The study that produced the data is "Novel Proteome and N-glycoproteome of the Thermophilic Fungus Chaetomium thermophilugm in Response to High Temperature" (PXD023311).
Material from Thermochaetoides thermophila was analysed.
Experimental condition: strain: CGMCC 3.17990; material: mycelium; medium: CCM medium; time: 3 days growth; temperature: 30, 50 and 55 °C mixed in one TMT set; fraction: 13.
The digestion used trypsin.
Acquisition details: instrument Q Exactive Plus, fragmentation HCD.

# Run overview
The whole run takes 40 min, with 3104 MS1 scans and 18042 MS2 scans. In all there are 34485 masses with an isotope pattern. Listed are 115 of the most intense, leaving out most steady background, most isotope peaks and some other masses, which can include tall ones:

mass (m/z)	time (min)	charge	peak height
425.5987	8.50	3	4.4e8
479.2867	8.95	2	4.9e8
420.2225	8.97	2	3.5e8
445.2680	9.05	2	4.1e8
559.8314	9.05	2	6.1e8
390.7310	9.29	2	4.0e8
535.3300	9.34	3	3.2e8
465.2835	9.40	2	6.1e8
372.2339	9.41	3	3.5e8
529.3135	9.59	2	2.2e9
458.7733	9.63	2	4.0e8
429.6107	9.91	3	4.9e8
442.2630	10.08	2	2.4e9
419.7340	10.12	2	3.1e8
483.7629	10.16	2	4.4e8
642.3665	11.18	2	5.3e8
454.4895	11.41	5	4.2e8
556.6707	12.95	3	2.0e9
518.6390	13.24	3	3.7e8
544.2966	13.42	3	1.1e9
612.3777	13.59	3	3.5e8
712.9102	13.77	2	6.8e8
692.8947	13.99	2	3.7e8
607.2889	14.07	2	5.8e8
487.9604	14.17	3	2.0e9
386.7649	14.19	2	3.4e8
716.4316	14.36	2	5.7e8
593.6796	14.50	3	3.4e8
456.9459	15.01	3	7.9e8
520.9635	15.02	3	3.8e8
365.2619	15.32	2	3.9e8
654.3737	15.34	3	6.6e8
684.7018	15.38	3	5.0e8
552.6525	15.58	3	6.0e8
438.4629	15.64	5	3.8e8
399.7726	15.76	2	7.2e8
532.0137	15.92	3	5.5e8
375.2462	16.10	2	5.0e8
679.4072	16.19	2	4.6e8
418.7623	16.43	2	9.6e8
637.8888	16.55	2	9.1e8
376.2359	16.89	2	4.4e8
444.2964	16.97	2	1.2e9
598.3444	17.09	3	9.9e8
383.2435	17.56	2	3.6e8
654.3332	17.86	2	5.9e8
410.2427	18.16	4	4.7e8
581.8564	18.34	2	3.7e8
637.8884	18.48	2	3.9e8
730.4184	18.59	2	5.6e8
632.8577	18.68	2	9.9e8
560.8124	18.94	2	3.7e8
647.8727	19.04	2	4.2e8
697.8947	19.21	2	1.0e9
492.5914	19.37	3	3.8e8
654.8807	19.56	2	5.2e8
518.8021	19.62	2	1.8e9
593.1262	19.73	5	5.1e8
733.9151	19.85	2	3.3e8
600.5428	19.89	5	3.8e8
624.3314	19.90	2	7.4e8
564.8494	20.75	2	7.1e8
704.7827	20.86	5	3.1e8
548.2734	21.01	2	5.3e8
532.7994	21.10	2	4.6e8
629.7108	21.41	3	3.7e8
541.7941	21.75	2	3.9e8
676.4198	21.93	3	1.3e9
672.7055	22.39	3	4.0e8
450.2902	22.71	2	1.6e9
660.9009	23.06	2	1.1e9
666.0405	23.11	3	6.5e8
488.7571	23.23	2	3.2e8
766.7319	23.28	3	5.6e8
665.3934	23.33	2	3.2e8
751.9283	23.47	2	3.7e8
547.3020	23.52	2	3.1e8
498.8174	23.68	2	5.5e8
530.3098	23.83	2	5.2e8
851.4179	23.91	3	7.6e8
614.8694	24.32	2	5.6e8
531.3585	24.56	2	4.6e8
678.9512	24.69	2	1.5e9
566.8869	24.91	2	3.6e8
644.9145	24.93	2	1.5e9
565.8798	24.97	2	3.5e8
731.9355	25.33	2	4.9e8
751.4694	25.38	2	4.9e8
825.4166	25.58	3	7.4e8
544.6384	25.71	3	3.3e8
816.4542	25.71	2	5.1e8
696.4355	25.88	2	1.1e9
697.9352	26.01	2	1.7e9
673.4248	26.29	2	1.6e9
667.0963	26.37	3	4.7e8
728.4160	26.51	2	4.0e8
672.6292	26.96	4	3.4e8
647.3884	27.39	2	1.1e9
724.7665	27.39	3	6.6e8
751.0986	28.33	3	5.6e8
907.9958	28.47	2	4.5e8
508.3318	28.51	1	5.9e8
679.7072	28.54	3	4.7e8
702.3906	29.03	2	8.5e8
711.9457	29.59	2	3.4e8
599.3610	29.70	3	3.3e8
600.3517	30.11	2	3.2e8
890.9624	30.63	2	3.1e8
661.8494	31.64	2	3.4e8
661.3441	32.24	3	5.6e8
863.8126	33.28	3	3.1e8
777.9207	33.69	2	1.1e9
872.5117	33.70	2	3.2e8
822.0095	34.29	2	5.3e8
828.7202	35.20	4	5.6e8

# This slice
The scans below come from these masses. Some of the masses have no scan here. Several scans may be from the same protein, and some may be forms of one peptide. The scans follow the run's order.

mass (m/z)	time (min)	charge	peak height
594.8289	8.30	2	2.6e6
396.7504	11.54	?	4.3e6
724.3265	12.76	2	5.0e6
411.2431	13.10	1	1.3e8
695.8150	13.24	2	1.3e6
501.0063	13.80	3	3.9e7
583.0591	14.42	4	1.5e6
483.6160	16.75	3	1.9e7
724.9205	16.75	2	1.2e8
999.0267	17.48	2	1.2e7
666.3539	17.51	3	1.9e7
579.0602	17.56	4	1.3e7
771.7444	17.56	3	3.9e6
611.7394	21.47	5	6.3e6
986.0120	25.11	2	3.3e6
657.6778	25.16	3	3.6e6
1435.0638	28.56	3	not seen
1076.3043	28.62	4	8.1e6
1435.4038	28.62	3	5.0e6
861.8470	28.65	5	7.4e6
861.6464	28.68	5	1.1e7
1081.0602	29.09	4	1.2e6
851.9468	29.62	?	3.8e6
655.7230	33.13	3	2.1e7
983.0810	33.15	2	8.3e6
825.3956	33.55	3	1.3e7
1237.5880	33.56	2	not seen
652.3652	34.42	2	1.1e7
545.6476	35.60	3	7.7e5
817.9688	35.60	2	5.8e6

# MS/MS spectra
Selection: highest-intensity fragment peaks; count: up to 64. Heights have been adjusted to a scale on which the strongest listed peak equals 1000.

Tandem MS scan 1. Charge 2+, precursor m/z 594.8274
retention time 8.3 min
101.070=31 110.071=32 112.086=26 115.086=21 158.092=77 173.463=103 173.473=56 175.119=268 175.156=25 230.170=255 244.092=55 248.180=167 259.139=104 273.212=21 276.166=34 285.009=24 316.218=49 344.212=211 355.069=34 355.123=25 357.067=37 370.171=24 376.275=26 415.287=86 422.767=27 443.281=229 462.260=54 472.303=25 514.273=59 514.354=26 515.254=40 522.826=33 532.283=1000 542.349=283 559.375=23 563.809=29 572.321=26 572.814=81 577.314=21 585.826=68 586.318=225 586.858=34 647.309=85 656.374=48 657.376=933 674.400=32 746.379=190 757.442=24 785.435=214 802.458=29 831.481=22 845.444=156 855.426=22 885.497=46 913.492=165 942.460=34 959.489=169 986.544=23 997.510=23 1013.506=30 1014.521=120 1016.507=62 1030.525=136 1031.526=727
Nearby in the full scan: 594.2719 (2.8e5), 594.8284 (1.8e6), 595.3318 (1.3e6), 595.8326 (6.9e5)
Fragment assignments: 101.070: Imm-Q, 112.086: Imm-R-NH3, 158.092: y1-NH3, 175.119: y1, 230.170: tag ion, 244.092: internal-DQ, 259.139: y2-NH3, 276.166: y2, 316.218: a1, 344.212: b1, 415.287: a2, 443.281: b2, 514.273: y4-H2O, 514.354: a3, 515.254: y4-NH3, 532.283: y4, 542.349: b3, 585.826: precursor-H2O++, 586.318: precursor-NH3++, 647.309: y5, 657.376: b4, 746.379: y6, 757.442: a5, 785.435: b5, 845.444: y7, 885.497: a6, 913.492: b6, 997.510: b7-NH3
Ranking:
1. (tmt)-NVVDQQTR 99%
Source protein: Mitochondrial distribution and morphology protein (CTHT_0030550, G0S3T3, Chaetomium thermophilum)

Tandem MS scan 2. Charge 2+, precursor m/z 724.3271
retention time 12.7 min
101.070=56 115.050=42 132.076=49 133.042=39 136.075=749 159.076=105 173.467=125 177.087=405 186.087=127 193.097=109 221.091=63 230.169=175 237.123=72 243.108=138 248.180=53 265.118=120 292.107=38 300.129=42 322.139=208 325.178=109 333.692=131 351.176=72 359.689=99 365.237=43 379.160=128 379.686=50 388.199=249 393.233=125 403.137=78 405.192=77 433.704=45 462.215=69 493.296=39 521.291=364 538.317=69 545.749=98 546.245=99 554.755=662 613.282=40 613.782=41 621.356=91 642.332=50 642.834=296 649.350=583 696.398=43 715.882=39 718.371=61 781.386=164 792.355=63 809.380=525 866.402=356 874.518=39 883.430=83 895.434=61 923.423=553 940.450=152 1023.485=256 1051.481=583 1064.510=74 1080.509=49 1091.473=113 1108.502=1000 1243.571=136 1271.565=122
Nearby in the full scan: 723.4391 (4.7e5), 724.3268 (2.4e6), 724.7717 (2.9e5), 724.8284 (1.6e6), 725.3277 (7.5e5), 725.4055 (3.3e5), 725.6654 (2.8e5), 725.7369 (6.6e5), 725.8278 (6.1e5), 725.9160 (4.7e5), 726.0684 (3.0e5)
Fragment assignments: 101.070: Imm-Q, 115.050: internal-GG, 133.042: Imm-C(cam), 136.075: Imm-Y, 159.076: y2-H2O, 177.087: y2, 186.087: internal-GQ, 193.097: internal-GY-CO, 221.091: internal-GY, 230.169: tag ion, 237.123: internal-YT-CO, 243.108: internal-GGQ, 265.118: internal-YT, 300.129: internal-GGQG, 322.139: y3-H2O, 365.237: a1, 379.160: y4-H2O, 393.233: b1, 403.137: internal-QC(cam)GG, 493.296: a2, 521.291: b2, 621.356: a3, 649.350: b3, 781.386: a4, 792.355: b4-NH3, 809.380: b4, 866.402: b5, 895.434: a6, 923.423: b6, 1023.485: a7, 1051.481: b7, 1080.509: a8, 1091.473: b8-NH3, 1108.502: b8, 1243.571: a9, 1271.565: b9
Ranking:
1. (tmt)-YQQC(cam)GGQGYTG 99%
Source protein: lytic cellulose monooxygenase (C4-dehydrogenating) (CTHT_0022130, G0S408, Chaetomium thermophilum)

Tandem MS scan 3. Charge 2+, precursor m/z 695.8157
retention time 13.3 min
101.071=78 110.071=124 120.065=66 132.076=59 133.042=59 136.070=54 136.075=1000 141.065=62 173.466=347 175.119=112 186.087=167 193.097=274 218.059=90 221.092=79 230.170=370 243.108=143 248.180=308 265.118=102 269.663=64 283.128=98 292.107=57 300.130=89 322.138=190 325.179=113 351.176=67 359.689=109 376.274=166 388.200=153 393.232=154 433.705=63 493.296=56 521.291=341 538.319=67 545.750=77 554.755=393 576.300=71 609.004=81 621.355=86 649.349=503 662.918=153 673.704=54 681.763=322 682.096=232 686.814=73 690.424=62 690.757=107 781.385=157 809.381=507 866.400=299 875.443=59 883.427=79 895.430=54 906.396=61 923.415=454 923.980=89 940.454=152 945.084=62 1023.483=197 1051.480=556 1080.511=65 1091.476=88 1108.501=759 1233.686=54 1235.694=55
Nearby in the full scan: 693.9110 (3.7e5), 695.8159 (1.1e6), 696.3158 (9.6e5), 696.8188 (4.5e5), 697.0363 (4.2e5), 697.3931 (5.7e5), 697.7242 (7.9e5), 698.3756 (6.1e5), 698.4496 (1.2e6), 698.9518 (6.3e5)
Compared with scan 2, this peptide measures about 57.02 Da lighter. Recurring here: that scan's b1, b2, b3, b4, b5, b6, b7 and b8. Shifted by that mass: scan 2's y2 to 120.065 (y1 here).
Fragment assignments: 101.071: Imm-Q, 120.065: y1, 133.042: Imm-C(cam), 136.075: Imm-Y, 186.087: internal-GQ, 193.097: internal-GY-CO, 218.059: internal-C(cam)G, 221.092: internal-GY, 230.170: tag ion, 243.108: internal-GGQ, 265.118: y2-H2O, 283.128: y2, 300.130: internal-GGQG, 322.138: y3-H2O, 393.232: b1, 493.296: a2, 521.291: b2, 621.355: a3, 649.349: b3, 686.814: precursor-H2O++, 781.385: a4, 809.381: b4, 866.400: b5, 895.430: a6, 906.396: b6-NH3, 923.415: b6, 1023.483: a7, 1051.480: b7, 1080.511: a8, 1091.476: b8-NH3, 1108.501: b8
Ranking:
1. (tmt)-YQQC(cam)GGQGYT 99%
Source protein: lytic cellulose monooxygenase (C4-dehydrogenating) (CTHT_0022130, G0S408, Chaetomium thermophilum)

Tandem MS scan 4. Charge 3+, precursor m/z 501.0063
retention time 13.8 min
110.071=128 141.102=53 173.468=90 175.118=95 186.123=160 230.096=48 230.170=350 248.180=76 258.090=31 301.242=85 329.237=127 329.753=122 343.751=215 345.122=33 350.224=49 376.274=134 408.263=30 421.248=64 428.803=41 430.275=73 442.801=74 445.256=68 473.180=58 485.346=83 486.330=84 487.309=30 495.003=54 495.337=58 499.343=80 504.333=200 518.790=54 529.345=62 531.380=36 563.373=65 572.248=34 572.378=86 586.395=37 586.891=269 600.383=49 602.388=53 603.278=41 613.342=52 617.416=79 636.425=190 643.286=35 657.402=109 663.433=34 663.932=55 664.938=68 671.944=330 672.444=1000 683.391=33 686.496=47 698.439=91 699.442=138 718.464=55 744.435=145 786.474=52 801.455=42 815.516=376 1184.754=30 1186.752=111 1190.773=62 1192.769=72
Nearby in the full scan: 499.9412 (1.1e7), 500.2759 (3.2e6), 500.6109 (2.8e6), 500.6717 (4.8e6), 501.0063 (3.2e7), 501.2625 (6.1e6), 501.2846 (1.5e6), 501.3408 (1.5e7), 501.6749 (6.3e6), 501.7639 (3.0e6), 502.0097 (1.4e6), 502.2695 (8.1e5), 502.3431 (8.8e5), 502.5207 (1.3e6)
Fragment assignments: 230.170: tag ion, 301.242: a1, 329.237: b1, 343.751: b2++, 376.274: y1, 408.263: y5++, 442.801: b4++, 487.309: y2-NH3, 495.003: precursor-H2O+++, 495.337: precursor-H2O+++ isotope, 499.343: b5++, 504.333: y2, 563.373: b6++, 586.891: y6++, 617.416: y3, 686.496: b2, 718.464: y4, 815.516: y5
Ranking:
1. (tmt)-VK(tmt)PTIQK(tmt) 99%
Source protein: Presequence protease, mitochondrial (CTHT_0066280, G0SGG8, Chaetomium thermophilum)

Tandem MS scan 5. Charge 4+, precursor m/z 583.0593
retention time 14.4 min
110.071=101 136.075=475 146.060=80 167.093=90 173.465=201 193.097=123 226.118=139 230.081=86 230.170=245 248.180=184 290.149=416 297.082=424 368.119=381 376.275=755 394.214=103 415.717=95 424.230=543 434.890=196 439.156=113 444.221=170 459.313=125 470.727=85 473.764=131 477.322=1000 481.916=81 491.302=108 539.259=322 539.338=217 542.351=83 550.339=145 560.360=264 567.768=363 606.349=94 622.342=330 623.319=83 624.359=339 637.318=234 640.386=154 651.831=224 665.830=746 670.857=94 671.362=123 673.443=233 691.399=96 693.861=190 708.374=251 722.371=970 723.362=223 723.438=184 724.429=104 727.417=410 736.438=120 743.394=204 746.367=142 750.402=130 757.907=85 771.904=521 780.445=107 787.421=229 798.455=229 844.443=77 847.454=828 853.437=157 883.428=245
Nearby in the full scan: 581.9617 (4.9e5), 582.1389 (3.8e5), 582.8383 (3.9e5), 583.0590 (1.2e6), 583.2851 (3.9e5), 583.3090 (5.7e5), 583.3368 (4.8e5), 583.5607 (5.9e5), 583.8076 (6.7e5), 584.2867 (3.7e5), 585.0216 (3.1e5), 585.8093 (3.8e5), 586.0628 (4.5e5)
Fragment assignments: 110.071: Imm-H, 136.075: Imm-Y, 230.170: tag ion, 376.275: y1, 394.214: y4++, 444.221: b11+++, 459.313: y2-H2O, 477.322: y2, 481.916: b12+++, 539.259: b8++, 560.360: y3-CH4SO, 567.768: b9++, 606.349: y3-H2O, 624.359: y3, 665.830: b11++, 722.371: b12++, 746.367: b6, 771.904: b13++, 787.421: y4, 847.454: y13-H2O++, 853.437: b14++, 883.428: b7
Ranking:
1. (tmt)-EAMGGAHH(cam)GPVLVYM(ox)TK(tmt) 55%
2. (tmt)-EAMGGAH(cam)HGPVLVYM(ox)TK(tmt) 20%
3. anything else 25%
Localization is not certain.
Source protein: lytic cellulose monooxygenase (C4-dehydrogenating) (CTHT_0022130, G0S408, Chaetomium thermophilum), if the peptide is right

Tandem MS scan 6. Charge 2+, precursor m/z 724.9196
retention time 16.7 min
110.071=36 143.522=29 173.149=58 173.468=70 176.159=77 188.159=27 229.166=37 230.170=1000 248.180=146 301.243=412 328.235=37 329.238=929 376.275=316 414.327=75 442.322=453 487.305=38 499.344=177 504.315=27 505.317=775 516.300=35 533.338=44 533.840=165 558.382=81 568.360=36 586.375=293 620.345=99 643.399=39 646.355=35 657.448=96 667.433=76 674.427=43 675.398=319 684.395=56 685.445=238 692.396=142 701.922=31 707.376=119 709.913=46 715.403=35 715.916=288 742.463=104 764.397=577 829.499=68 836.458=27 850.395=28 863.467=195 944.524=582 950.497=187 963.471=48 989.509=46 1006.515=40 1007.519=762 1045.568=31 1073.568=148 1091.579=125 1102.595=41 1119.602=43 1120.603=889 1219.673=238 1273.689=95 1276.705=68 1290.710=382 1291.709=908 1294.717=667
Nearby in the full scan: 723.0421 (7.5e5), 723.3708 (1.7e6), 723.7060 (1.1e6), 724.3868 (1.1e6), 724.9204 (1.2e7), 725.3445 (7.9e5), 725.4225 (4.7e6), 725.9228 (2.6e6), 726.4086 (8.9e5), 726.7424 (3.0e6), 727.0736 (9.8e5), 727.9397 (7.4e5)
Fragment assignments: 230.170: tag ion, 301.243: a1, 329.238: b1, 376.275: y1, 414.327: a2, 442.322: b2, 487.305: y2-H2O, 499.344: b3, 505.317: y2, 558.382: a4, 568.360: b4-H2O, 586.375: b4, 620.345: y3, 657.448: a5, 667.433: b5-H2O, 685.445: b5, 707.376: y4, 715.916: precursor-H2O++, 742.463: b6, 764.397: y5, 829.499: b7, 863.467: y6, 944.524: b8, 950.497: y7, 989.509: y8-H2O, 1007.519: y8, 1045.568: a9, 1073.568: b9, 1102.595: y9-H2O, 1120.603: y9
Ranking:
1. (tmt)-VIGSVGSDEK(tmt) 99%
Source protein: Dehydrogenase FUB6 (CTHT_0049510, G0SBA4, Chaetomium thermophilum)

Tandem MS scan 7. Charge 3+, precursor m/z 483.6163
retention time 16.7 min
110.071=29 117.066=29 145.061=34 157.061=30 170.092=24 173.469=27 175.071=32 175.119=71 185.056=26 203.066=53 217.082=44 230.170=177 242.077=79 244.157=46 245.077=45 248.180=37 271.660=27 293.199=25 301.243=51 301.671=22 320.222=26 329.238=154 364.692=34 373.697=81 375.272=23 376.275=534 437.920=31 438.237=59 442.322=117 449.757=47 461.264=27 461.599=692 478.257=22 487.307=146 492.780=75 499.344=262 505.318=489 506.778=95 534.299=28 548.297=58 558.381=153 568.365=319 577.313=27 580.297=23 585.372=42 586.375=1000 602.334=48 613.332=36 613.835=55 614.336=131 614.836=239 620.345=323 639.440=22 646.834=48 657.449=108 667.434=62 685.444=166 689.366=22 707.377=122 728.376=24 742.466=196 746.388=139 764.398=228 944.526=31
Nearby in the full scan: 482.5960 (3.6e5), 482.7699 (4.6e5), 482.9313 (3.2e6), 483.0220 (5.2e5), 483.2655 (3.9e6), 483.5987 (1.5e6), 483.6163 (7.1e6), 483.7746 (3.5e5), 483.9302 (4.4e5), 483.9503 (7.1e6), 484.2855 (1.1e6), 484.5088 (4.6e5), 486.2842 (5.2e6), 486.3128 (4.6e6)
The same neutral mass as scan 6, at another charge and at about the same time. The peaks in common include that scan's b5, b6, b8, y1, y2, y3, y4 and y5.
Fragment assignments: 117.066: internal-GS-CO, 145.061: internal-GS, 175.071: internal-SD-CO, 185.056: internal-SD-H2O, 203.066: internal-SD, 217.082: internal-DE-CO, 230.170: tag ion, 244.157: y2-H2O++, 245.077: internal-DE, 301.243: a1, 301.671: y3-H2O++, 329.238: b1, 373.697: y5-H2O++, 376.275: y1, 442.322: b2, 487.307: y2-H2O, 499.344: b3, 505.318: y2, 558.381: a4, 568.365: b4-H2O, 586.375: b4, 602.334: y3-H2O, 620.345: y3, 657.449: a5, 667.434: b5-H2O, 685.444: b5, 689.366: y4-H2O, 707.377: y4, 742.466: b6, 746.388: y5-H2O, 764.398: y5, 944.526: b8
Ranking:
1. (tmt)-VIGSVGSDEK(tmt) 99%
Source protein: Dehydrogenase FUB6 (CTHT_0049510, G0SBA4, Chaetomium thermophilum)

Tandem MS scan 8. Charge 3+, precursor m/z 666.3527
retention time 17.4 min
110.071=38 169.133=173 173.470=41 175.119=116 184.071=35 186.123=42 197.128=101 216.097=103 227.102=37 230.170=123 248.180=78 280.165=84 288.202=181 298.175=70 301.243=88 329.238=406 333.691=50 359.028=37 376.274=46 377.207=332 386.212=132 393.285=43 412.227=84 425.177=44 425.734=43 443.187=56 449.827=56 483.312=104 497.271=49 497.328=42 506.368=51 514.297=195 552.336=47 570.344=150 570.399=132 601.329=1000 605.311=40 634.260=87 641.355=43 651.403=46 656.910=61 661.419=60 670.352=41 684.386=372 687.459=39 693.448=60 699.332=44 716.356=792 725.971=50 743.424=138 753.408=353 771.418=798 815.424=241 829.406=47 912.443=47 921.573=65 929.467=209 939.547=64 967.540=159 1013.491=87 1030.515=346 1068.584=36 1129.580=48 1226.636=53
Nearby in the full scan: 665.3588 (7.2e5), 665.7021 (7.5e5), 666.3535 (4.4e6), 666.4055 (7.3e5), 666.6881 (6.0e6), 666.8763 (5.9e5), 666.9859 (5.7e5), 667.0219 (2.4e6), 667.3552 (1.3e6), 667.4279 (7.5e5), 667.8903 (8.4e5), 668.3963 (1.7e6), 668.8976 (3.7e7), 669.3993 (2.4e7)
Fragment assignments: 169.133: internal-PV-CO, 175.119: y1, 197.128: internal-PV, 216.097: internal-TN, 227.102: internal-PE, 230.170: tag ion, 280.165: internal-PVT-H2O, 288.202: y2, 298.175: internal-PVT, 301.243: a1, 329.238: b1, 443.187: internal-PGSNS, 483.312: b3, 497.271: y4-NH3, 514.297: y4, 552.336: b4-H2O, 570.344: b4, 601.329: y5, 605.311: y11-NH3++, 684.386: b5, 699.332: y6-NH3, 716.356: y6, 743.424: a6, 753.408: b6-H2O, 771.418: b6, 815.424: y7, 912.443: y8-NH3, 929.467: y8, 939.547: a8, 967.540: b8, 1013.491: y9-NH3, 1030.515: y9, 1068.584: b9, 1129.580: y10, 1226.636: y11
Ranking:
1. (tmt)-VPGSNSPVTNVN(deam)SPEIR 99%
Source protein: lytic cellulose monooxygenase (C4-dehydrogenating) (CTHT_0022130, G0S408, Chaetomium thermophilum)

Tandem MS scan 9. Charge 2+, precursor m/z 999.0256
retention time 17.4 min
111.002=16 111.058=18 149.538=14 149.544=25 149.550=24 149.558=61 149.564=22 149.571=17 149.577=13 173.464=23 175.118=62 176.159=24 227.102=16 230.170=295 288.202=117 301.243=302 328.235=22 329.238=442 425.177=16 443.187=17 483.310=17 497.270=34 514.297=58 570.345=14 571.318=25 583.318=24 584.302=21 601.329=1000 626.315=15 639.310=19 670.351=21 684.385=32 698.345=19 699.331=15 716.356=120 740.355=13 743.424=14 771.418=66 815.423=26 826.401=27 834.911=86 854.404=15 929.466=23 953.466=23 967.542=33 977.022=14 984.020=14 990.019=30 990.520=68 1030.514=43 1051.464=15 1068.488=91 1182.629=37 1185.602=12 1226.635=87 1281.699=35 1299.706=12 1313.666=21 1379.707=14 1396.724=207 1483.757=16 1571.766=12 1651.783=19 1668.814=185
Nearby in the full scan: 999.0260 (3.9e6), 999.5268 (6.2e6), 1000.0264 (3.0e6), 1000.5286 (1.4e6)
The same neutral mass as scan 8, at another charge and at about the same time. Recurring here: that scan's y2, y4, y5, y6, y7, y8, y9 and y11.
Fragment assignments: 175.118: y1, 227.102: internal-PE, 230.170: tag ion, 288.202: y2, 301.243: a1, 329.238: b1, 443.187: internal-PGSNS, 483.310: b3, 497.270: y4-NH3, 514.297: y4, 570.345: b4, 583.318: y5-H2O, 584.302: y5-NH3, 601.329: y5, 626.315: internal-PVTNVN(deam), 684.385: b5, 698.345: y6-H2O, 699.331: y6-NH3, 716.356: y6, 743.424: a6, 771.418: b6, 815.423: y7, 826.401: y16-NH3++, 834.911: y16++, 929.466: y8, 967.542: b8, 990.019: precursor-H2O++, 990.520: precursor-NH3++, 1030.514: y9, 1182.629: b10, 1226.635: y11, 1281.699: b11, 1313.666: y12, 1379.707: b12-NH3, 1396.724: b12, 1483.757: b13, 1571.766: y15, 1651.783: y16-NH3, 1668.814: y16
Ranking:
1. (tmt)-VPGSNSPVTNVN(deam)SPEIR 99%
Source protein: lytic cellulose monooxygenase (C4-dehydrogenating) (CTHT_0022130, G0S408, Chaetomium thermophilum)

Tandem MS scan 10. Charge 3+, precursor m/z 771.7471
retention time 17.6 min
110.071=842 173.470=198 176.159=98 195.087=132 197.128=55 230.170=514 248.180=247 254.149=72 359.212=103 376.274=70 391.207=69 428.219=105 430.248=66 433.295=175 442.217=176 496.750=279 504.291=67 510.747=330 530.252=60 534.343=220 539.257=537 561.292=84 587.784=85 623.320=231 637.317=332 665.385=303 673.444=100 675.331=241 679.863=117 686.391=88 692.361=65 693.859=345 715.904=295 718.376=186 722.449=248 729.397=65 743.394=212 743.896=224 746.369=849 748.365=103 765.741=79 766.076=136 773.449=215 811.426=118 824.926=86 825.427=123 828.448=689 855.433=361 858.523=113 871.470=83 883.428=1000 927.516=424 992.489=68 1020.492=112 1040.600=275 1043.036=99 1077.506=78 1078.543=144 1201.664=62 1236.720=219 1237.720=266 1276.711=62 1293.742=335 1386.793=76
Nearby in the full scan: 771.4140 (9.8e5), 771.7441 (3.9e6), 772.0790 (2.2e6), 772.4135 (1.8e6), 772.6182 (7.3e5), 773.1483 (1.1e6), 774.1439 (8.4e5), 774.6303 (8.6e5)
Fragment assignments: 110.071: Imm-H, 195.087: internal-HG, 197.128: internal-PV, 230.170: tag ion, 254.149: internal-GPV, 359.212: b1, 376.274: y1, 391.207: internal-HGPV, 430.248: b2, 442.217: b7++, 510.747: b8++, 530.252: b9-H2O++, 539.257: b9++, 561.292: b3, 587.784: b10++, 637.317: b11++, 665.385: y3, 675.331: b5, 693.859: b12++, 715.904: y10++, 718.376: a6, 743.394: b13++, 743.896: b13++ isotope, 746.369: b6, 765.741: precursor-H2O+++, 766.076: precursor-NH3+++, 811.426: y4-NH3, 824.926: b14++, 825.427: b14++ isotope, 828.448: y4, 855.433: a7, 883.428: b7, 927.516: y5, 992.489: a8, 1020.492: b8, 1040.600: y6, 1077.506: b9, 1236.720: y8, 1237.720: y8 isotope, 1276.711: y9-NH3, 1293.742: y9
Ranking:
1. (tmt)-EAMGGAHHGPVLVYM(cam)TK(tmt) 25%
2. anything else 75%
Source protein: lytic cellulose monooxygenase (C4-dehydrogenating) (CTHT_0022130, G0S408, Chaetomium thermophilum), if the peptide is right

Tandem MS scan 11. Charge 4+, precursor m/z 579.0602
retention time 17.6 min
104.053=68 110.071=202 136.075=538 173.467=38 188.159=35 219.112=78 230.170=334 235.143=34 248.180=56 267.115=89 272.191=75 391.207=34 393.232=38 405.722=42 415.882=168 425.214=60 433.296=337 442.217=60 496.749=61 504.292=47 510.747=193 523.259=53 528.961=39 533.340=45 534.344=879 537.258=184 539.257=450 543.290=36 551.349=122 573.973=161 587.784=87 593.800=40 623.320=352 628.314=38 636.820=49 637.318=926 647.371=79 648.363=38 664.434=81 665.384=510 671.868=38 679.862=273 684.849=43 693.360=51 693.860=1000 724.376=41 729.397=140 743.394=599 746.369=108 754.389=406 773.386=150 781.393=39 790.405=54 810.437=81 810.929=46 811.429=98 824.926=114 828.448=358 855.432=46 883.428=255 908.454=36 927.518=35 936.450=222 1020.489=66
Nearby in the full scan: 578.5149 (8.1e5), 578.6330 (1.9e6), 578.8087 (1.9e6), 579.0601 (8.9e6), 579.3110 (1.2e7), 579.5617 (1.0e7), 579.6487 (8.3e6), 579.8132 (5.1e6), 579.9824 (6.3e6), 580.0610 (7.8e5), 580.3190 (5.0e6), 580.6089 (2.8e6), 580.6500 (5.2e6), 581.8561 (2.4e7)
Fragment assignments: nothing assigned
Ranking: no confident match

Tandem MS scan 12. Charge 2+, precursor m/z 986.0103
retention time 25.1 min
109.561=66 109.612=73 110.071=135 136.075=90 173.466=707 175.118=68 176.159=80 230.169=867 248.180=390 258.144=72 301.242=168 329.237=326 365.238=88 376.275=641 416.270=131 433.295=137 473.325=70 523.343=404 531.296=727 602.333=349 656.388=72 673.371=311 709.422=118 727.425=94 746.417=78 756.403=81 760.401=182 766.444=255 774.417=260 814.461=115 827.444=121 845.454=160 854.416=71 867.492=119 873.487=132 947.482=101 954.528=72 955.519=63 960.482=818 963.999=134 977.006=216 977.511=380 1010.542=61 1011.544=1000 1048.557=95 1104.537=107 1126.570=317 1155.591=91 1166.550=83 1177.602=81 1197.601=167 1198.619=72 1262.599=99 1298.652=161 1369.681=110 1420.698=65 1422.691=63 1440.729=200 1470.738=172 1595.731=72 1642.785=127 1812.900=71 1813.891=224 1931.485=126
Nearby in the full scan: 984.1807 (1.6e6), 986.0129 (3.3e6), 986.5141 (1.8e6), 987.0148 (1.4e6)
Fragment assignments: 230.169: tag ion, 301.242: a1, 329.237: b1, 376.275: y1, 416.270: b2, 523.343: y2, 531.296: b3, 602.333: b4, 673.371: b5, 709.422: y3, 746.417: a6, 756.403: b6-H2O, 766.444: y4, 774.417: b6, 827.444: b7-H2O, 845.454: b7, 867.492: y5, 954.528: y6, 960.482: b8, 977.006: precursor-H2O++, 977.511: precursor-H2O++ isotope, 1011.544: y7, 1104.537: b10, 1126.570: y8, 1197.601: y9, 1262.599: b12, 1298.652: y10, 1369.681: y11, 1440.729: y12, 1642.785: y14
Ranking:
1. (tmt)-VSDAATADGSTGWFK(tmt) 99%
Source protein: lytic cellulose monooxygenase (C4-dehydrogenating) (CTHT_0022130, G0S408, Chaetomium thermophilum)

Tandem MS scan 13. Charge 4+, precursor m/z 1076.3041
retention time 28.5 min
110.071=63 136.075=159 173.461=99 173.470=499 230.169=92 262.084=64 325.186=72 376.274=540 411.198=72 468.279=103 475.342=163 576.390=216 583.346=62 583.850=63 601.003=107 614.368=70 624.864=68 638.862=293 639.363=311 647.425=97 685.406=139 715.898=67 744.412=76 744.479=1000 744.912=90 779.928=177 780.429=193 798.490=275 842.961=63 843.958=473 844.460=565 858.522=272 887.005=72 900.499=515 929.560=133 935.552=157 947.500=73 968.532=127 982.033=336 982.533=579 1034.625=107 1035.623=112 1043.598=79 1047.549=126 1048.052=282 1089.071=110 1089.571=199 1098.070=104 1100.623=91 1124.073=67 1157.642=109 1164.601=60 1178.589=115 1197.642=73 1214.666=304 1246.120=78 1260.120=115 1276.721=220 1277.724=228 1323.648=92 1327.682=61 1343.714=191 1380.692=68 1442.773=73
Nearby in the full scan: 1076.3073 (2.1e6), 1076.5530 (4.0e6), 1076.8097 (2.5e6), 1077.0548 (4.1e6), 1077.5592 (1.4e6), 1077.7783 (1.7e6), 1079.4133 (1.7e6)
Fragment assignments: 110.071: Imm-H, 136.075: Imm-Y, 230.169: tag ion, 262.084: internal-TC(cam), 376.274: y1, 411.198: internal-PGGAQ, 468.279: b7++, 475.342: y2, 576.390: y3, 614.368: b4, 638.862: b11++, 639.363: b11++ isotope, 647.425: y4, 685.406: b5, 715.898: b13++, 744.412: b14++, 744.479: y5, 744.912: b14++ isotope, 779.928: b15++, 780.429: b15++ isotope, 798.490: b6, 843.958: b16++, 844.460: b16++ isotope, 858.522: y6, 900.499: b17++, 929.560: y7, 935.552: b7, 982.033: b18++, 982.533: b18++ isotope, 1034.625: b8, 1035.623: b8 isotope, 1043.598: y8, 1047.549: b19++, 1048.052: b19++ isotope, 1089.071: b20-H2O++, 1089.571: b20-NH3++, 1098.070: b20++, 1100.623: y9, 1157.642: y10, 1197.642: y11-NH3, 1214.666: y11, 1276.721: b11, 1277.724: b11 isotope, 1323.648: b23++, 1343.714: y12, 1442.773: y13
Ranking:
1. (tmt)-AEAIALHVGGQPGGAQLYMTC(cam)YQLTVEGGGNANPATVK(tmt) 99%
Source protein: lytic cellulose monooxygenase (C4-dehydrogenating) (CTHT_0022130, G0S408, Chaetomium thermophilum)

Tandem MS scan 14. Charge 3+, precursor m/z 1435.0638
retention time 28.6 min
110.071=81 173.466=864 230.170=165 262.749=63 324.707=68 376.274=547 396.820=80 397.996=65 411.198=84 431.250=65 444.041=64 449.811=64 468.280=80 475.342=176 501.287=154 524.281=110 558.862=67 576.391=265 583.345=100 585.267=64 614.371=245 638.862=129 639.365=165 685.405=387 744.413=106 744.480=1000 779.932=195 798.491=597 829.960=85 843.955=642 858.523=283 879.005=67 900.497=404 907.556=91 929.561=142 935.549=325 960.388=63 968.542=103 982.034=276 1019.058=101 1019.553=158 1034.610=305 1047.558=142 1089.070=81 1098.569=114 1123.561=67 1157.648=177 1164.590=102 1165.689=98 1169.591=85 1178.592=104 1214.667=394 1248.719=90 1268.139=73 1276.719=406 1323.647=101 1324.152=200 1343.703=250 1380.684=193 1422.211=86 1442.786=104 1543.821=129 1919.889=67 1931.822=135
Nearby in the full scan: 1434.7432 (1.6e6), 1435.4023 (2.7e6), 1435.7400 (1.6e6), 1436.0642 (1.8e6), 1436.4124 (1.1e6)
Relative to scan 13, this peptide measures about 0.98 Da heavier. Recurring here: scan 13's y3, y5, y6, y7, y10, y11, y12 and y13. Shifted by that mass, divided by the ion's charge: that scan's b23++ to 1324.152.
Fragment assignments: 110.071: Imm-H, 230.170: tag ion, 376.274: y1, 411.198: internal-PGGAQ, 468.280: b7++, 475.342: y2, 501.287: b3, 524.281: internal-PGGAQL, 576.391: y3, 614.371: b4, 638.862: b11++, 639.365: b11++ isotope, 685.405: b5, 744.413: b14++, 744.480: y5, 779.932: b15++, 798.491: b6, 843.955: b16++, 858.523: y6, 900.497: b17++, 907.556: a7, 929.561: y7, 935.549: b7, 982.034: b18++, 1034.610: b8, 1047.558: b19++, 1089.070: b20-H2O++, 1157.648: y10, 1169.591: b21-NH3++, 1214.667: y11, 1248.719: a11, 1276.719: b11, 1324.152: b23++, 1343.703: y12, 1380.684: b24++, 1422.211: b25-H2O++, 1442.786: y13, 1543.821: y14
Ranking:
1. (tmt)-AEAIALHVGGQPGGAQLYMTC(cam)YQ(deam)LTVEGGGNANPATVK(tmt) 80%
2. (tmt)-AEAIALHVGGQPGGAQLYMTC(cam)YQLTVEGGGNANPATVK(tmt) selected as M+1 5%
A deamidated peptide is hard to tell from a heavier isotope of the unmodified one.
Source protein: lytic cellulose monooxygenase (C4-dehydrogenating) (CTHT_0022130, G0S408, Chaetomium thermophilum)

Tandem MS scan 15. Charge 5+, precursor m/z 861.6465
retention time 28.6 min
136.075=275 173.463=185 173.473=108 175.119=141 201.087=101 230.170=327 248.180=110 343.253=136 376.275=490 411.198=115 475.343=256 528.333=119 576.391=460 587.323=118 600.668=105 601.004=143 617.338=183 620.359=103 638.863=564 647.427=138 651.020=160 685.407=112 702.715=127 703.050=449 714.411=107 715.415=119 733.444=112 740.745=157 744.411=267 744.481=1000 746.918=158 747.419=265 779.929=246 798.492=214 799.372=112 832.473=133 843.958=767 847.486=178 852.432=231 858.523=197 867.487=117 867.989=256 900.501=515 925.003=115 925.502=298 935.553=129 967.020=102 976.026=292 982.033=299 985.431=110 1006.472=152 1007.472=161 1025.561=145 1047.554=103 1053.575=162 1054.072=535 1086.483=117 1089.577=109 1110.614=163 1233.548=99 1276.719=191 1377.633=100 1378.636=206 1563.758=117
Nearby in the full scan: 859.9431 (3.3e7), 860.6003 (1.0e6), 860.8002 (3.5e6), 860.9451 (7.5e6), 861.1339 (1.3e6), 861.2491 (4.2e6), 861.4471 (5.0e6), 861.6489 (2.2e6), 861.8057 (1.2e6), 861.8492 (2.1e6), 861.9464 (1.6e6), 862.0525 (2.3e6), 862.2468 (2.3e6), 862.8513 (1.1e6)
Fragment assignments: 136.075: Imm-Y, 201.087: internal-EA, 230.170: tag ion, 376.275: y1, 411.198: internal-PGGAQ, 475.343: y2, 576.391: y3, 638.863: b11++, 647.427: y4, 685.407: b5, 744.411: b14++, 744.481: y5, 779.929: b15++, 798.492: b6, 843.958: b16++, 858.523: y6, 900.501: b17++, 935.553: b7, 982.033: b18++, 1047.554: b19++, 1276.719: b11
Ranking:
1. (tmt)-AEAIALHVGGQPGGAQLYMTC(cam)YQLTVEGGGNANPATVK(tmt) selected as M+2 85%
2. anything else 15%
Source protein: lytic cellulose monooxygenase (C4-dehydrogenating) (CTHT_0022130, G0S408, Chaetomium thermophilum)

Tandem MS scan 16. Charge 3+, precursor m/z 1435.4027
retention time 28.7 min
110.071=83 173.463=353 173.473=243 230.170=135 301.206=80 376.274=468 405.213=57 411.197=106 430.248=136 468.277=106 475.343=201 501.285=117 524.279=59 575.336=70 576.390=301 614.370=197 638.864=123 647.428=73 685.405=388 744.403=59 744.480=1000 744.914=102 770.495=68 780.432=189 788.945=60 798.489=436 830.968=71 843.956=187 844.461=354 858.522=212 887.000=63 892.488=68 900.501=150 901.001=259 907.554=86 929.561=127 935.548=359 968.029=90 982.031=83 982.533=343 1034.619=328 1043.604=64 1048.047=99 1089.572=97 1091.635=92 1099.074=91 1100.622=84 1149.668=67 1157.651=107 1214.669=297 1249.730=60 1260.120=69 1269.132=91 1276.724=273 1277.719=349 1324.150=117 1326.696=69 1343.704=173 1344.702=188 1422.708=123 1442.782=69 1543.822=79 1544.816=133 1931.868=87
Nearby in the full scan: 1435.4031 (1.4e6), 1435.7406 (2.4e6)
Fragment assignments: 110.071: Imm-H, 230.170: tag ion, 301.206: b1, 376.274: y1, 405.213: internal-YQL, 430.248: b2, 468.277: b7++, 475.343: y2, 501.285: b3, 576.390: y3, 614.370: b4, 638.864: b11++, 647.428: y4, 685.405: b5, 744.403: b14++, 744.480: y5, 770.495: a6, 798.489: b6, 844.461: b16++, 858.522: y6, 892.488: b17-NH3++, 901.001: b17++, 907.554: a7, 929.561: y7, 935.548: b7, 982.533: b18++, 1034.619: b8, 1043.604: y8, 1048.047: b19++, 1089.572: b20-H2O++, 1091.635: b9, 1100.622: y9, 1157.651: y10, 1214.669: y11, 1260.120: b22++, 1276.724: b11, 1277.719: b11 isotope, 1324.150: b23++, 1326.696: y12-NH3, 1343.704: y12, 1344.702: y12 isotope, 1422.708: b25-NH3++, 1442.782: y13, 1543.822: y14, 1544.816: y14 isotope
Ranking:
1. (tmt)-AEAIALHVGGQPGGAQ(deam)LYMTC(cam)YQLTVEGGGNANPATVK(tmt) selected as M+1 35%
2. (tmt)-AEAIALHVGGQPGGAQLYMTC(cam)YQLTVEGGGNANPATVK(tmt) selected as M+2 35%
3. (tmt)-AEAIALHVGGQPGGAQLYMTC(cam)YQ(deam)LTVEGGGNANPATVK(tmt) selected as M+1 15%
4. anything else 15%
A deamidated peptide is hard to tell from a heavier isotope of the unmodified one.
Source protein: lytic cellulose monooxygenase (C4-dehydrogenating) (CTHT_0022130, G0S408, Chaetomium thermophilum)

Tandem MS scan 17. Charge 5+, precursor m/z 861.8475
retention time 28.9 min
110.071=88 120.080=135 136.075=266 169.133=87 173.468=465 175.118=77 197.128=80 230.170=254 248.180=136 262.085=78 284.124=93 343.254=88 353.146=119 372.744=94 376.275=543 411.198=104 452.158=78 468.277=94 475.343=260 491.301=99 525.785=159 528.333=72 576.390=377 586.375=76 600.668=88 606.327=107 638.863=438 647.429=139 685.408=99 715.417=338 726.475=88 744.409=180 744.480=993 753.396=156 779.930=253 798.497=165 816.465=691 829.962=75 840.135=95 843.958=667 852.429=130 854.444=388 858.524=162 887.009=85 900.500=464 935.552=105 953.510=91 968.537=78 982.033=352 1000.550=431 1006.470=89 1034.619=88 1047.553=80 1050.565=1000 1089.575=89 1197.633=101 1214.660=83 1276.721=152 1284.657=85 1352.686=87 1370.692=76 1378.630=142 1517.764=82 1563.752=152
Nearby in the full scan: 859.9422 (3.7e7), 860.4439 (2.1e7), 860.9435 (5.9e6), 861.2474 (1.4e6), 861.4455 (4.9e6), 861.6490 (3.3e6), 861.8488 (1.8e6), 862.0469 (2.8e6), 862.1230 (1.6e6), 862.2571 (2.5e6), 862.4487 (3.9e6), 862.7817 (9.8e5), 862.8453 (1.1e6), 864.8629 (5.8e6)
Fragment assignments: 110.071: Imm-H, 136.075: Imm-Y, 230.170: tag ion, 262.085: internal-TC(cam), 372.744: y5++, 376.275: y1, 411.198: internal-PGGAQ, 452.158: internal-C(cam)YQ, 468.277: b7++, 475.343: y2, 576.390: y3, 638.863: b11++, 647.429: y4, 685.408: b5, 726.475: y5-H2O, 744.409: b14++, 744.480: y5, 779.930: b15++, 798.497: b6, 843.958: b16++, 858.524: y6, 900.500: b17++, 935.552: b7, 982.033: b18++, 1034.619: b8, 1047.553: b19++, 1197.633: y11-NH3, 1214.660: y11, 1276.721: b11
Ranking:
1. (tmt)-AEAIALHVGGQPGGAQLYMTC(cam)YQLTVEGGGNANPATVK(tmt) selected as M+3 90%
Source protein: lytic cellulose monooxygenase (C4-dehydrogenating) (CTHT_0022130, G0S408, Chaetomium thermophilum)

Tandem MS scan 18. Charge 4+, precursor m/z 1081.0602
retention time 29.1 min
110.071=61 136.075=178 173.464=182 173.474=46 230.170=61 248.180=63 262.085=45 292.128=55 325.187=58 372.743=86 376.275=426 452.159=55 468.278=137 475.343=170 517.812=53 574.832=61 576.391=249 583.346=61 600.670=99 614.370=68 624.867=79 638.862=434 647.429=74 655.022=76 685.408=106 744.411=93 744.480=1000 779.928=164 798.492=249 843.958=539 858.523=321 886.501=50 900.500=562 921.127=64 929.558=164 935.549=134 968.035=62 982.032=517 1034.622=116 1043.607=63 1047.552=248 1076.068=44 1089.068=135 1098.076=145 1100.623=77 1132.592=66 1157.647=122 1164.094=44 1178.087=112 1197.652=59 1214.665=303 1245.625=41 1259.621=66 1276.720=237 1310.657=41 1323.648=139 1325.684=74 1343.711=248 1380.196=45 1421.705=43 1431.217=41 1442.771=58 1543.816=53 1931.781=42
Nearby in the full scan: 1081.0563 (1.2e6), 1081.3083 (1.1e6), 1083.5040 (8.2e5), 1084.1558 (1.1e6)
Fragment assignments: 110.071: Imm-H, 136.075: Imm-Y, 230.170: tag ion, 262.085: internal-TC(cam), 292.128: internal-YQ, 372.743: y5++, 376.275: y1, 452.159: internal-C(cam)YQ, 468.278: b7++, 475.343: y2, 517.812: b8++, 574.832: b10++, 576.391: y3, 614.370: b4, 638.862: b11++, 647.429: y4, 685.408: b5, 744.411: b14++, 744.480: y5, 779.928: b15++, 798.492: b6, 843.958: b16++, 858.523: y6, 900.500: b17++, 929.558: y7, 935.549: b7, 982.032: b18++, 1034.622: b8, 1043.607: y8, 1100.623: y9, 1157.647: y10, 1214.665: y11, 1276.720: b11, 1343.711: y12, 1442.771: y13, 1543.816: y14
Ranking:
1. (tmt)-AEAIALHVGGQPGGAQLYM(ox)TC(cam)YQLTVEGGGNANPATVK(tmt) selected as M+3 98%
Source protein: lytic cellulose monooxygenase (C4-dehydrogenating) (CTHT_0022130, G0S408, Chaetomium thermophilum)

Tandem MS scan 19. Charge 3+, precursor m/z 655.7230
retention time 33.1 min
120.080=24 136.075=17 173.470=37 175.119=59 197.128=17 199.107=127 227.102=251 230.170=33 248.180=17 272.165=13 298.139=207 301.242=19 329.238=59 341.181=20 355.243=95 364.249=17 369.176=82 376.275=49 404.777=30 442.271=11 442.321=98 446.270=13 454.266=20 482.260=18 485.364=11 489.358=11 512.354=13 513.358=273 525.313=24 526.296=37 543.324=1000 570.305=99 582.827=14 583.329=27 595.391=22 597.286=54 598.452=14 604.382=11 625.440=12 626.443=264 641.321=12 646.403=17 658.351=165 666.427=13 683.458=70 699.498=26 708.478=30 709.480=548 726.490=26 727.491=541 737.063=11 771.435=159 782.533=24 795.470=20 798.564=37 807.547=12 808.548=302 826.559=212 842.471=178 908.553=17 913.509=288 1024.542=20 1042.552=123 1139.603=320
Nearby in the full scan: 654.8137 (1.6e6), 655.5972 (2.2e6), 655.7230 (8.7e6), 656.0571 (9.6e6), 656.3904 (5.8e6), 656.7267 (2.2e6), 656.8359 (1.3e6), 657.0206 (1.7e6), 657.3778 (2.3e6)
Fragment assignments: 175.119: y1, 197.128: internal-VP, 199.107: internal-PE-CO, 227.102: internal-PE, 230.170: tag ion, 272.165: y5++, 298.139: internal-PEA, 301.242: a1, 329.238: b1, 369.176: internal-PEAA, 442.321: b2, 446.270: y4, 482.260: internal-PEAAL, 485.364: a3, 513.358: b3, 525.313: y5-H2O, 526.296: y5-NH3, 543.324: y5, 570.305: y11++, 597.286: internal-PEAALD, 626.443: b4, 641.321: y6-NH3, 658.351: y6, 699.498: a5, 709.480: b5-H2O, 727.491: b5, 771.435: y7, 798.564: a6, 808.548: b6-H2O, 826.559: b6, 842.471: y8, 913.509: y9, 1024.542: y10-H2O, 1042.552: y10, 1139.603: y11
Ranking:
1. (tmt)-VLALTVPEAALDPSALR 99%
Source protein: SGNH hydrolase-type esterase domain-containing protein (CTHT_0003690, G0RZP4, Chaetomium thermophilum)

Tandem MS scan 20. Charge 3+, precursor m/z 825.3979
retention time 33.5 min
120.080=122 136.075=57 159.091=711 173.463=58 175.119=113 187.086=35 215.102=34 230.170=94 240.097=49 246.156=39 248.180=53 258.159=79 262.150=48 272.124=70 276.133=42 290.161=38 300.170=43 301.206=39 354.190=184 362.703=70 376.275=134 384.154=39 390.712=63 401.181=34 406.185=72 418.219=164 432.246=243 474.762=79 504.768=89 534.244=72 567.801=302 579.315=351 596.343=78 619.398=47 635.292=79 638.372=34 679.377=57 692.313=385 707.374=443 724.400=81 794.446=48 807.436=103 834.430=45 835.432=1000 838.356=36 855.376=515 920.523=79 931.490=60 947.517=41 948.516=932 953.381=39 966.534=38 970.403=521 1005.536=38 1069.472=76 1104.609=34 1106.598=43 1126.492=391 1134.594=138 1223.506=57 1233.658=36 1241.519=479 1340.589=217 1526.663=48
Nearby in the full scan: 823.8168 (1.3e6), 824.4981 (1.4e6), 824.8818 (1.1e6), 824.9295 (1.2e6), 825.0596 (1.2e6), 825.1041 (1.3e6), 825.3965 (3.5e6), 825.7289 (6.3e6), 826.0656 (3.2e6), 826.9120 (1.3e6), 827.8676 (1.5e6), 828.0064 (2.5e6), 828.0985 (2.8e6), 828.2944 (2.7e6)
Fragment assignments: 120.080: Imm-F, 136.075: Imm-Y, 159.091: Imm-W, 175.119: y1, 215.102: internal-VD, 230.170: tag ion, 246.156: y2, 272.124: internal-VDG, 276.133: internal-FQ, 300.170: internal-LW, 301.206: b1, 401.181: internal-WVD, 406.185: y3, 432.246: b2, 534.244: y4, 579.315: b3, 635.292: y5, 679.377: a4, 692.313: y6, 707.374: b4, 807.436: a5, 835.432: b5, 838.356: y7-NH3, 855.376: y7, 920.523: a6, 931.490: b6-NH3, 948.516: b6, 953.381: y8-NH3, 970.403: y8, 1069.472: y9, 1106.598: a7, 1126.492: y10, 1134.594: b7, 1223.506: y11-H2O, 1233.658: b8, 1241.519: y11, 1340.589: y12, 1526.663: y13
Ranking:
1. (tmt)-AMFQQLWVDGVDYGTQC(cam)AR 99%
Source protein: lytic cellulose monooxygenase (C4-dehydrogenating) (CTHT_0022130, G0S408, Chaetomium thermophilum)

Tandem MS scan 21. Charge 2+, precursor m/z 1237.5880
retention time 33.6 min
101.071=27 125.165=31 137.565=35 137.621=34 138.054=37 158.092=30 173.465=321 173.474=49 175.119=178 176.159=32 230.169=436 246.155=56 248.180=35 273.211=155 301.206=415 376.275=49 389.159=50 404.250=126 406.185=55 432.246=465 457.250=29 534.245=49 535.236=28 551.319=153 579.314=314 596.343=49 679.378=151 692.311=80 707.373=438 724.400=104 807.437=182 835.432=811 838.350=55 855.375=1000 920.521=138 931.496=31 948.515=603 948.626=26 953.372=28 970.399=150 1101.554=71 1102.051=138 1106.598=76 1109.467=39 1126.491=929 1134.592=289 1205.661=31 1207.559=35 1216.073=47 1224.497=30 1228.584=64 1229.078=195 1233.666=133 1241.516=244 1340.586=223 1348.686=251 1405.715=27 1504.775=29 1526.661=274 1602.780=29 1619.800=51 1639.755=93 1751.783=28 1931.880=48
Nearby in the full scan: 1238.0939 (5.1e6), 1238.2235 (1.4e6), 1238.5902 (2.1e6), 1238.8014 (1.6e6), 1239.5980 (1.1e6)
Same neutral mass as scan 20, in a different charge state and at about the same time. Recurring here: that scan's y4, y6, y7, y8, y10, y11, y12 and y13.
Fragment assignments: 101.071: Imm-Q, 158.092: y1-NH3, 175.119: y1, 230.169: tag ion, 246.155: y2, 273.211: a1, 301.206: b1, 389.159: y3-NH3, 404.250: a2, 406.185: y3, 432.246: b2, 534.245: y4, 535.236: y9++, 551.319: a3, 579.314: b3, 679.378: a4, 692.311: y6, 707.373: b4, 807.437: a5, 835.432: b5, 838.350: y7-NH3, 855.375: y7, 920.521: a6, 931.496: b6-NH3, 948.515: b6, 953.372: y8-NH3, 970.399: y8, 1106.598: a7, 1109.467: y10-NH3, 1126.491: y10, 1134.592: b7, 1205.661: a8, 1224.497: y11-NH3, 1228.584: precursor-H2O++, 1229.078: precursor-NH3++, 1233.666: b8, 1241.516: y11, 1340.586: y12, 1348.686: b9, 1405.715: b10, 1504.775: b11, 1526.661: y13, 1602.780: b12-NH3, 1619.800: b12, 1639.755: y14
Ranking:
1. (tmt)-AMFQQLWVDGVDYGTQC(cam)AR 99%
Source protein: lytic cellulose monooxygenase (C4-dehydrogenating) (CTHT_0022130, G0S408, Chaetomium thermophilum)

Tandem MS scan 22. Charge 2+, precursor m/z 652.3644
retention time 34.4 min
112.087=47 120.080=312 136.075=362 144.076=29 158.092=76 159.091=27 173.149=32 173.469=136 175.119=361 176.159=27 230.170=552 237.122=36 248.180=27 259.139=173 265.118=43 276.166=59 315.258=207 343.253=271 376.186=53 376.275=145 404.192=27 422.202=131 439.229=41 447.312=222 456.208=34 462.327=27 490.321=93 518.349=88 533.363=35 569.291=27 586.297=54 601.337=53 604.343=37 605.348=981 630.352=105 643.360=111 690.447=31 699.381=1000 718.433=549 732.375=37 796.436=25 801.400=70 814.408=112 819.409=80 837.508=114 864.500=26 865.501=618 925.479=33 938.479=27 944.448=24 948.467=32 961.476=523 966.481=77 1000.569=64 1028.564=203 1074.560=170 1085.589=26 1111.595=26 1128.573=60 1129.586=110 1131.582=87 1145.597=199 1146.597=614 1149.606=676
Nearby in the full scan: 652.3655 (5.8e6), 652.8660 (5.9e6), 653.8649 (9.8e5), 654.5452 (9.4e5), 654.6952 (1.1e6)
Fragment assignments: 112.087: Imm-R-NH3, 120.080: Imm-F, 136.075: Imm-Y, 158.092: y1-NH3, 175.119: y1, 230.170: tag ion, 237.122: internal-YT-CO, 259.139: y2-NH3, 265.118: internal-YT, 276.166: y2, 315.258: a1, 343.253: b1, 376.186: internal-FDL, 422.202: y3-NH3, 439.229: y3, 462.327: a2, 490.321: b2, 586.297: y4, 605.348: b3, 643.360: precursor-H2O++, 699.381: y5, 718.433: b4, 814.408: y6, 837.508: a5, 865.501: b5, 944.448: y7-NH3, 961.476: y7, 1000.569: a6, 1028.564: b6, 1111.595: b7-H2O
Ranking:
1. (tmt)-IFDLFYTR 99%
Source protein: Trafficking protein particle complex subunit 12 (CTHT_0035990, G0S734, Chaetomium thermophilum)

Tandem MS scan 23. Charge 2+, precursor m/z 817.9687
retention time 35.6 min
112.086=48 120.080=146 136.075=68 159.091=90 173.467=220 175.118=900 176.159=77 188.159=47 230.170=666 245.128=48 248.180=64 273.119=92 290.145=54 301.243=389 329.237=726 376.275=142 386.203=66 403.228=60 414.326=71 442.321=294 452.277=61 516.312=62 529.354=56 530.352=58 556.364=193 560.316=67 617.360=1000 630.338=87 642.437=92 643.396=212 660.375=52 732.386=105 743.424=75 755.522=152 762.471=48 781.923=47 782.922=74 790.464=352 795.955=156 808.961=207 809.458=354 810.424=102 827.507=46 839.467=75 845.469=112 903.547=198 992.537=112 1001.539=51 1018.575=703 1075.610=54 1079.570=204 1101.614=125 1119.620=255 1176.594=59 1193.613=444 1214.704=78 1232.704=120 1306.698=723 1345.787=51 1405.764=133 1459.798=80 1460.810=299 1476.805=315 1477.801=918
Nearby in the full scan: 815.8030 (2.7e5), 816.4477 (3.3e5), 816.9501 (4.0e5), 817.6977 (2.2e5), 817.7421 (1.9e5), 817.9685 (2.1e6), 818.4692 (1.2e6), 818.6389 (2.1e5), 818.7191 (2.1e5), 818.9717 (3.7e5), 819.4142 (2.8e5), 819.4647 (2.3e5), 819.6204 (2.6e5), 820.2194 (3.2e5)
Fragment assignments: 112.086: Imm-R-NH3, 120.080: Imm-F, 175.118: y1, 230.170: tag ion, 273.119: y2-NH3, 290.145: y2, 301.243: a1, 329.237: b1, 386.203: y3-NH3, 403.228: y3, 414.326: a2, 442.321: b2, 516.312: y4, 556.364: b3, 617.360: y5, 643.396: b4, 732.386: y6, 762.471: a5, 790.464: b5, 808.961: precursor-H2O++, 809.458: precursor-NH3++, 845.469: y7, 903.547: b6, 992.537: y8, 1001.539: b7-NH3, 1018.575: b7, 1079.570: y9, 1101.614: b8-H2O, 1119.620: b8, 1176.594: y10-NH3, 1193.613: y10, 1214.704: b9-H2O, 1232.704: b9, 1306.698: y11, 1345.787: b10, 1460.810: b11
Ranking:
1. (tmt)-VINSFIDTIIDR 99%
Source protein: Uncharacterized protein (CTHT_0057700, G0SCL9, Chaetomium thermophilum)

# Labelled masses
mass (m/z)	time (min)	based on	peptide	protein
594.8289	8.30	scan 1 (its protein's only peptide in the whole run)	(tmt)-NVVDQQTR	Mitochondrial distribution and morphology protein (G0S3T3) (rests on one peptide)
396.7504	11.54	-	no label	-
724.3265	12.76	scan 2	(tmt)-YQQC(cam)GGQGYTG	lytic cellulose monooxygenase (C4-dehydrogenating) (G0S408)
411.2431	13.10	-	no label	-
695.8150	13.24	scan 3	(tmt)-YQQC(cam)GGQGYT	lytic cellulose monooxygenase (C4-dehydrogenating) (G0S408)
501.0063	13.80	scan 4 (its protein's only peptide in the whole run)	(tmt)-VK(tmt)PTIQK(tmt)	Presequence protease, mitochondrial (G0SGG8) (rests on one peptide)
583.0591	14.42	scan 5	(tmt)-EAMGGAHH(cam)GPVLVYM(ox)TK(tmt) (uncertain)	lytic cellulose monooxygenase (C4-dehydrogenating) (G0S408), if the peptide is right
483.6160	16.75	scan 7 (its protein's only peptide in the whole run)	(tmt)-VIGSVGSDEK(tmt)	Dehydrogenase FUB6 (G0SBA4) (rests on one peptide)
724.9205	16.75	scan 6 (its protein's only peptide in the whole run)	(tmt)-VIGSVGSDEK(tmt)	Dehydrogenase FUB6 (G0SBA4) (rests on one peptide)
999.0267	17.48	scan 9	(tmt)-VPGSNSPVTNVN(deam)SPEIR	lytic cellulose monooxygenase (C4-dehydrogenating) (G0S408)
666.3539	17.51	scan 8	(tmt)-VPGSNSPVTNVN(deam)SPEIR	lytic cellulose monooxygenase (C4-dehydrogenating) (G0S408)
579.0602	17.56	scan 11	no label	-
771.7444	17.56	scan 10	(tmt)-EAMGGAHHGPVLVYM(cam)TK(tmt) (only a guess)	lytic cellulose monooxygenase (C4-dehydrogenating) (G0S408), if the peptide is right
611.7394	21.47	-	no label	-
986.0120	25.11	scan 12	(tmt)-VSDAATADGSTGWFK(tmt)	lytic cellulose monooxygenase (C4-dehydrogenating) (G0S408)
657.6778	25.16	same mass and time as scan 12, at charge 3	(tmt)-VSDAATADGSTGWFK(tmt)	lytic cellulose monooxygenase (C4-dehydrogenating) (G0S408)
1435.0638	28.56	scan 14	(tmt)-AEAIALHVGGQPGGAQLYMTC(cam)YQ(deam)LTVEGGGNANPATVK(tmt) (uncertain)	lytic cellulose monooxygenase (C4-dehydrogenating) (G0S408)
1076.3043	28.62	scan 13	(tmt)-AEAIALHVGGQPGGAQLYMTC(cam)YQLTVEGGGNANPATVK(tmt)	lytic cellulose monooxygenase (C4-dehydrogenating) (G0S408)
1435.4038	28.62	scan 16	(tmt)-AEAIALHVGGQPGGAQ(deam)LYMTC(cam)YQLTVEGGGNANPATVK(tmt) selected as M+1 (uncertain)	lytic cellulose monooxygenase (C4-dehydrogenating) (G0S408)
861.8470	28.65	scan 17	(tmt)-AEAIALHVGGQPGGAQLYMTC(cam)YQLTVEGGGNANPATVK(tmt) selected as M+3	lytic cellulose monooxygenase (C4-dehydrogenating) (G0S408)
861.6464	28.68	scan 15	(tmt)-AEAIALHVGGQPGGAQLYMTC(cam)YQLTVEGGGNANPATVK(tmt) selected as M+2	lytic cellulose monooxygenase (C4-dehydrogenating) (G0S408)
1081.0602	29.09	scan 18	(tmt)-AEAIALHVGGQPGGAQLYM(ox)TC(cam)YQLTVEGGGNANPATVK(tmt) selected as M+3	lytic cellulose monooxygenase (C4-dehydrogenating) (G0S408)
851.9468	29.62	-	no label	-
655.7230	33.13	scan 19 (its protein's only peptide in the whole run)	(tmt)-VLALTVPEAALDPSALR	SGNH hydrolase-type esterase domain-containing protein (G0RZP4) (rests on one peptide)
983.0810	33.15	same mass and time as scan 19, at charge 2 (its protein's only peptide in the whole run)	(tmt)-VLALTVPEAALDPSALR	SGNH hydrolase-type esterase domain-containing protein (G0RZP4) (rests on one peptide)
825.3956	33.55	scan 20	(tmt)-AMFQQLWVDGVDYGTQC(cam)AR	lytic cellulose monooxygenase (C4-dehydrogenating) (G0S408)
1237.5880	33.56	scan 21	(tmt)-AMFQQLWVDGVDYGTQC(cam)AR	lytic cellulose monooxygenase (C4-dehydrogenating) (G0S408)
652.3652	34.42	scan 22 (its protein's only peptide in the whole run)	(tmt)-IFDLFYTR	Trafficking protein particle complex subunit 12 (G0S734) (rests on one peptide)
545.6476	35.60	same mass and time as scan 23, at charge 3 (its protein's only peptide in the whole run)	(tmt)-VINSFIDTIIDR	Uncharacterized protein (G0SCL9) (rests on one peptide)
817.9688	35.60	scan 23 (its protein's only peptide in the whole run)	(tmt)-VINSFIDTIIDR	Uncharacterized protein (G0SCL9) (rests on one peptide)

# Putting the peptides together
- Scans 2, 3, 8, 9, 12, 13, 14, 15, 16, 17, 18, 20 and 21: 6 peptides of lytic cellulose monooxygenase (C4-dehydrogenating) (CTHT_0022130, G0S408, Chaetomium thermophilum). These scans cover residues 21-56, 109-123, 172-209 and 290-300 of its 322 residues. Scans 5 and 10 may belong here too.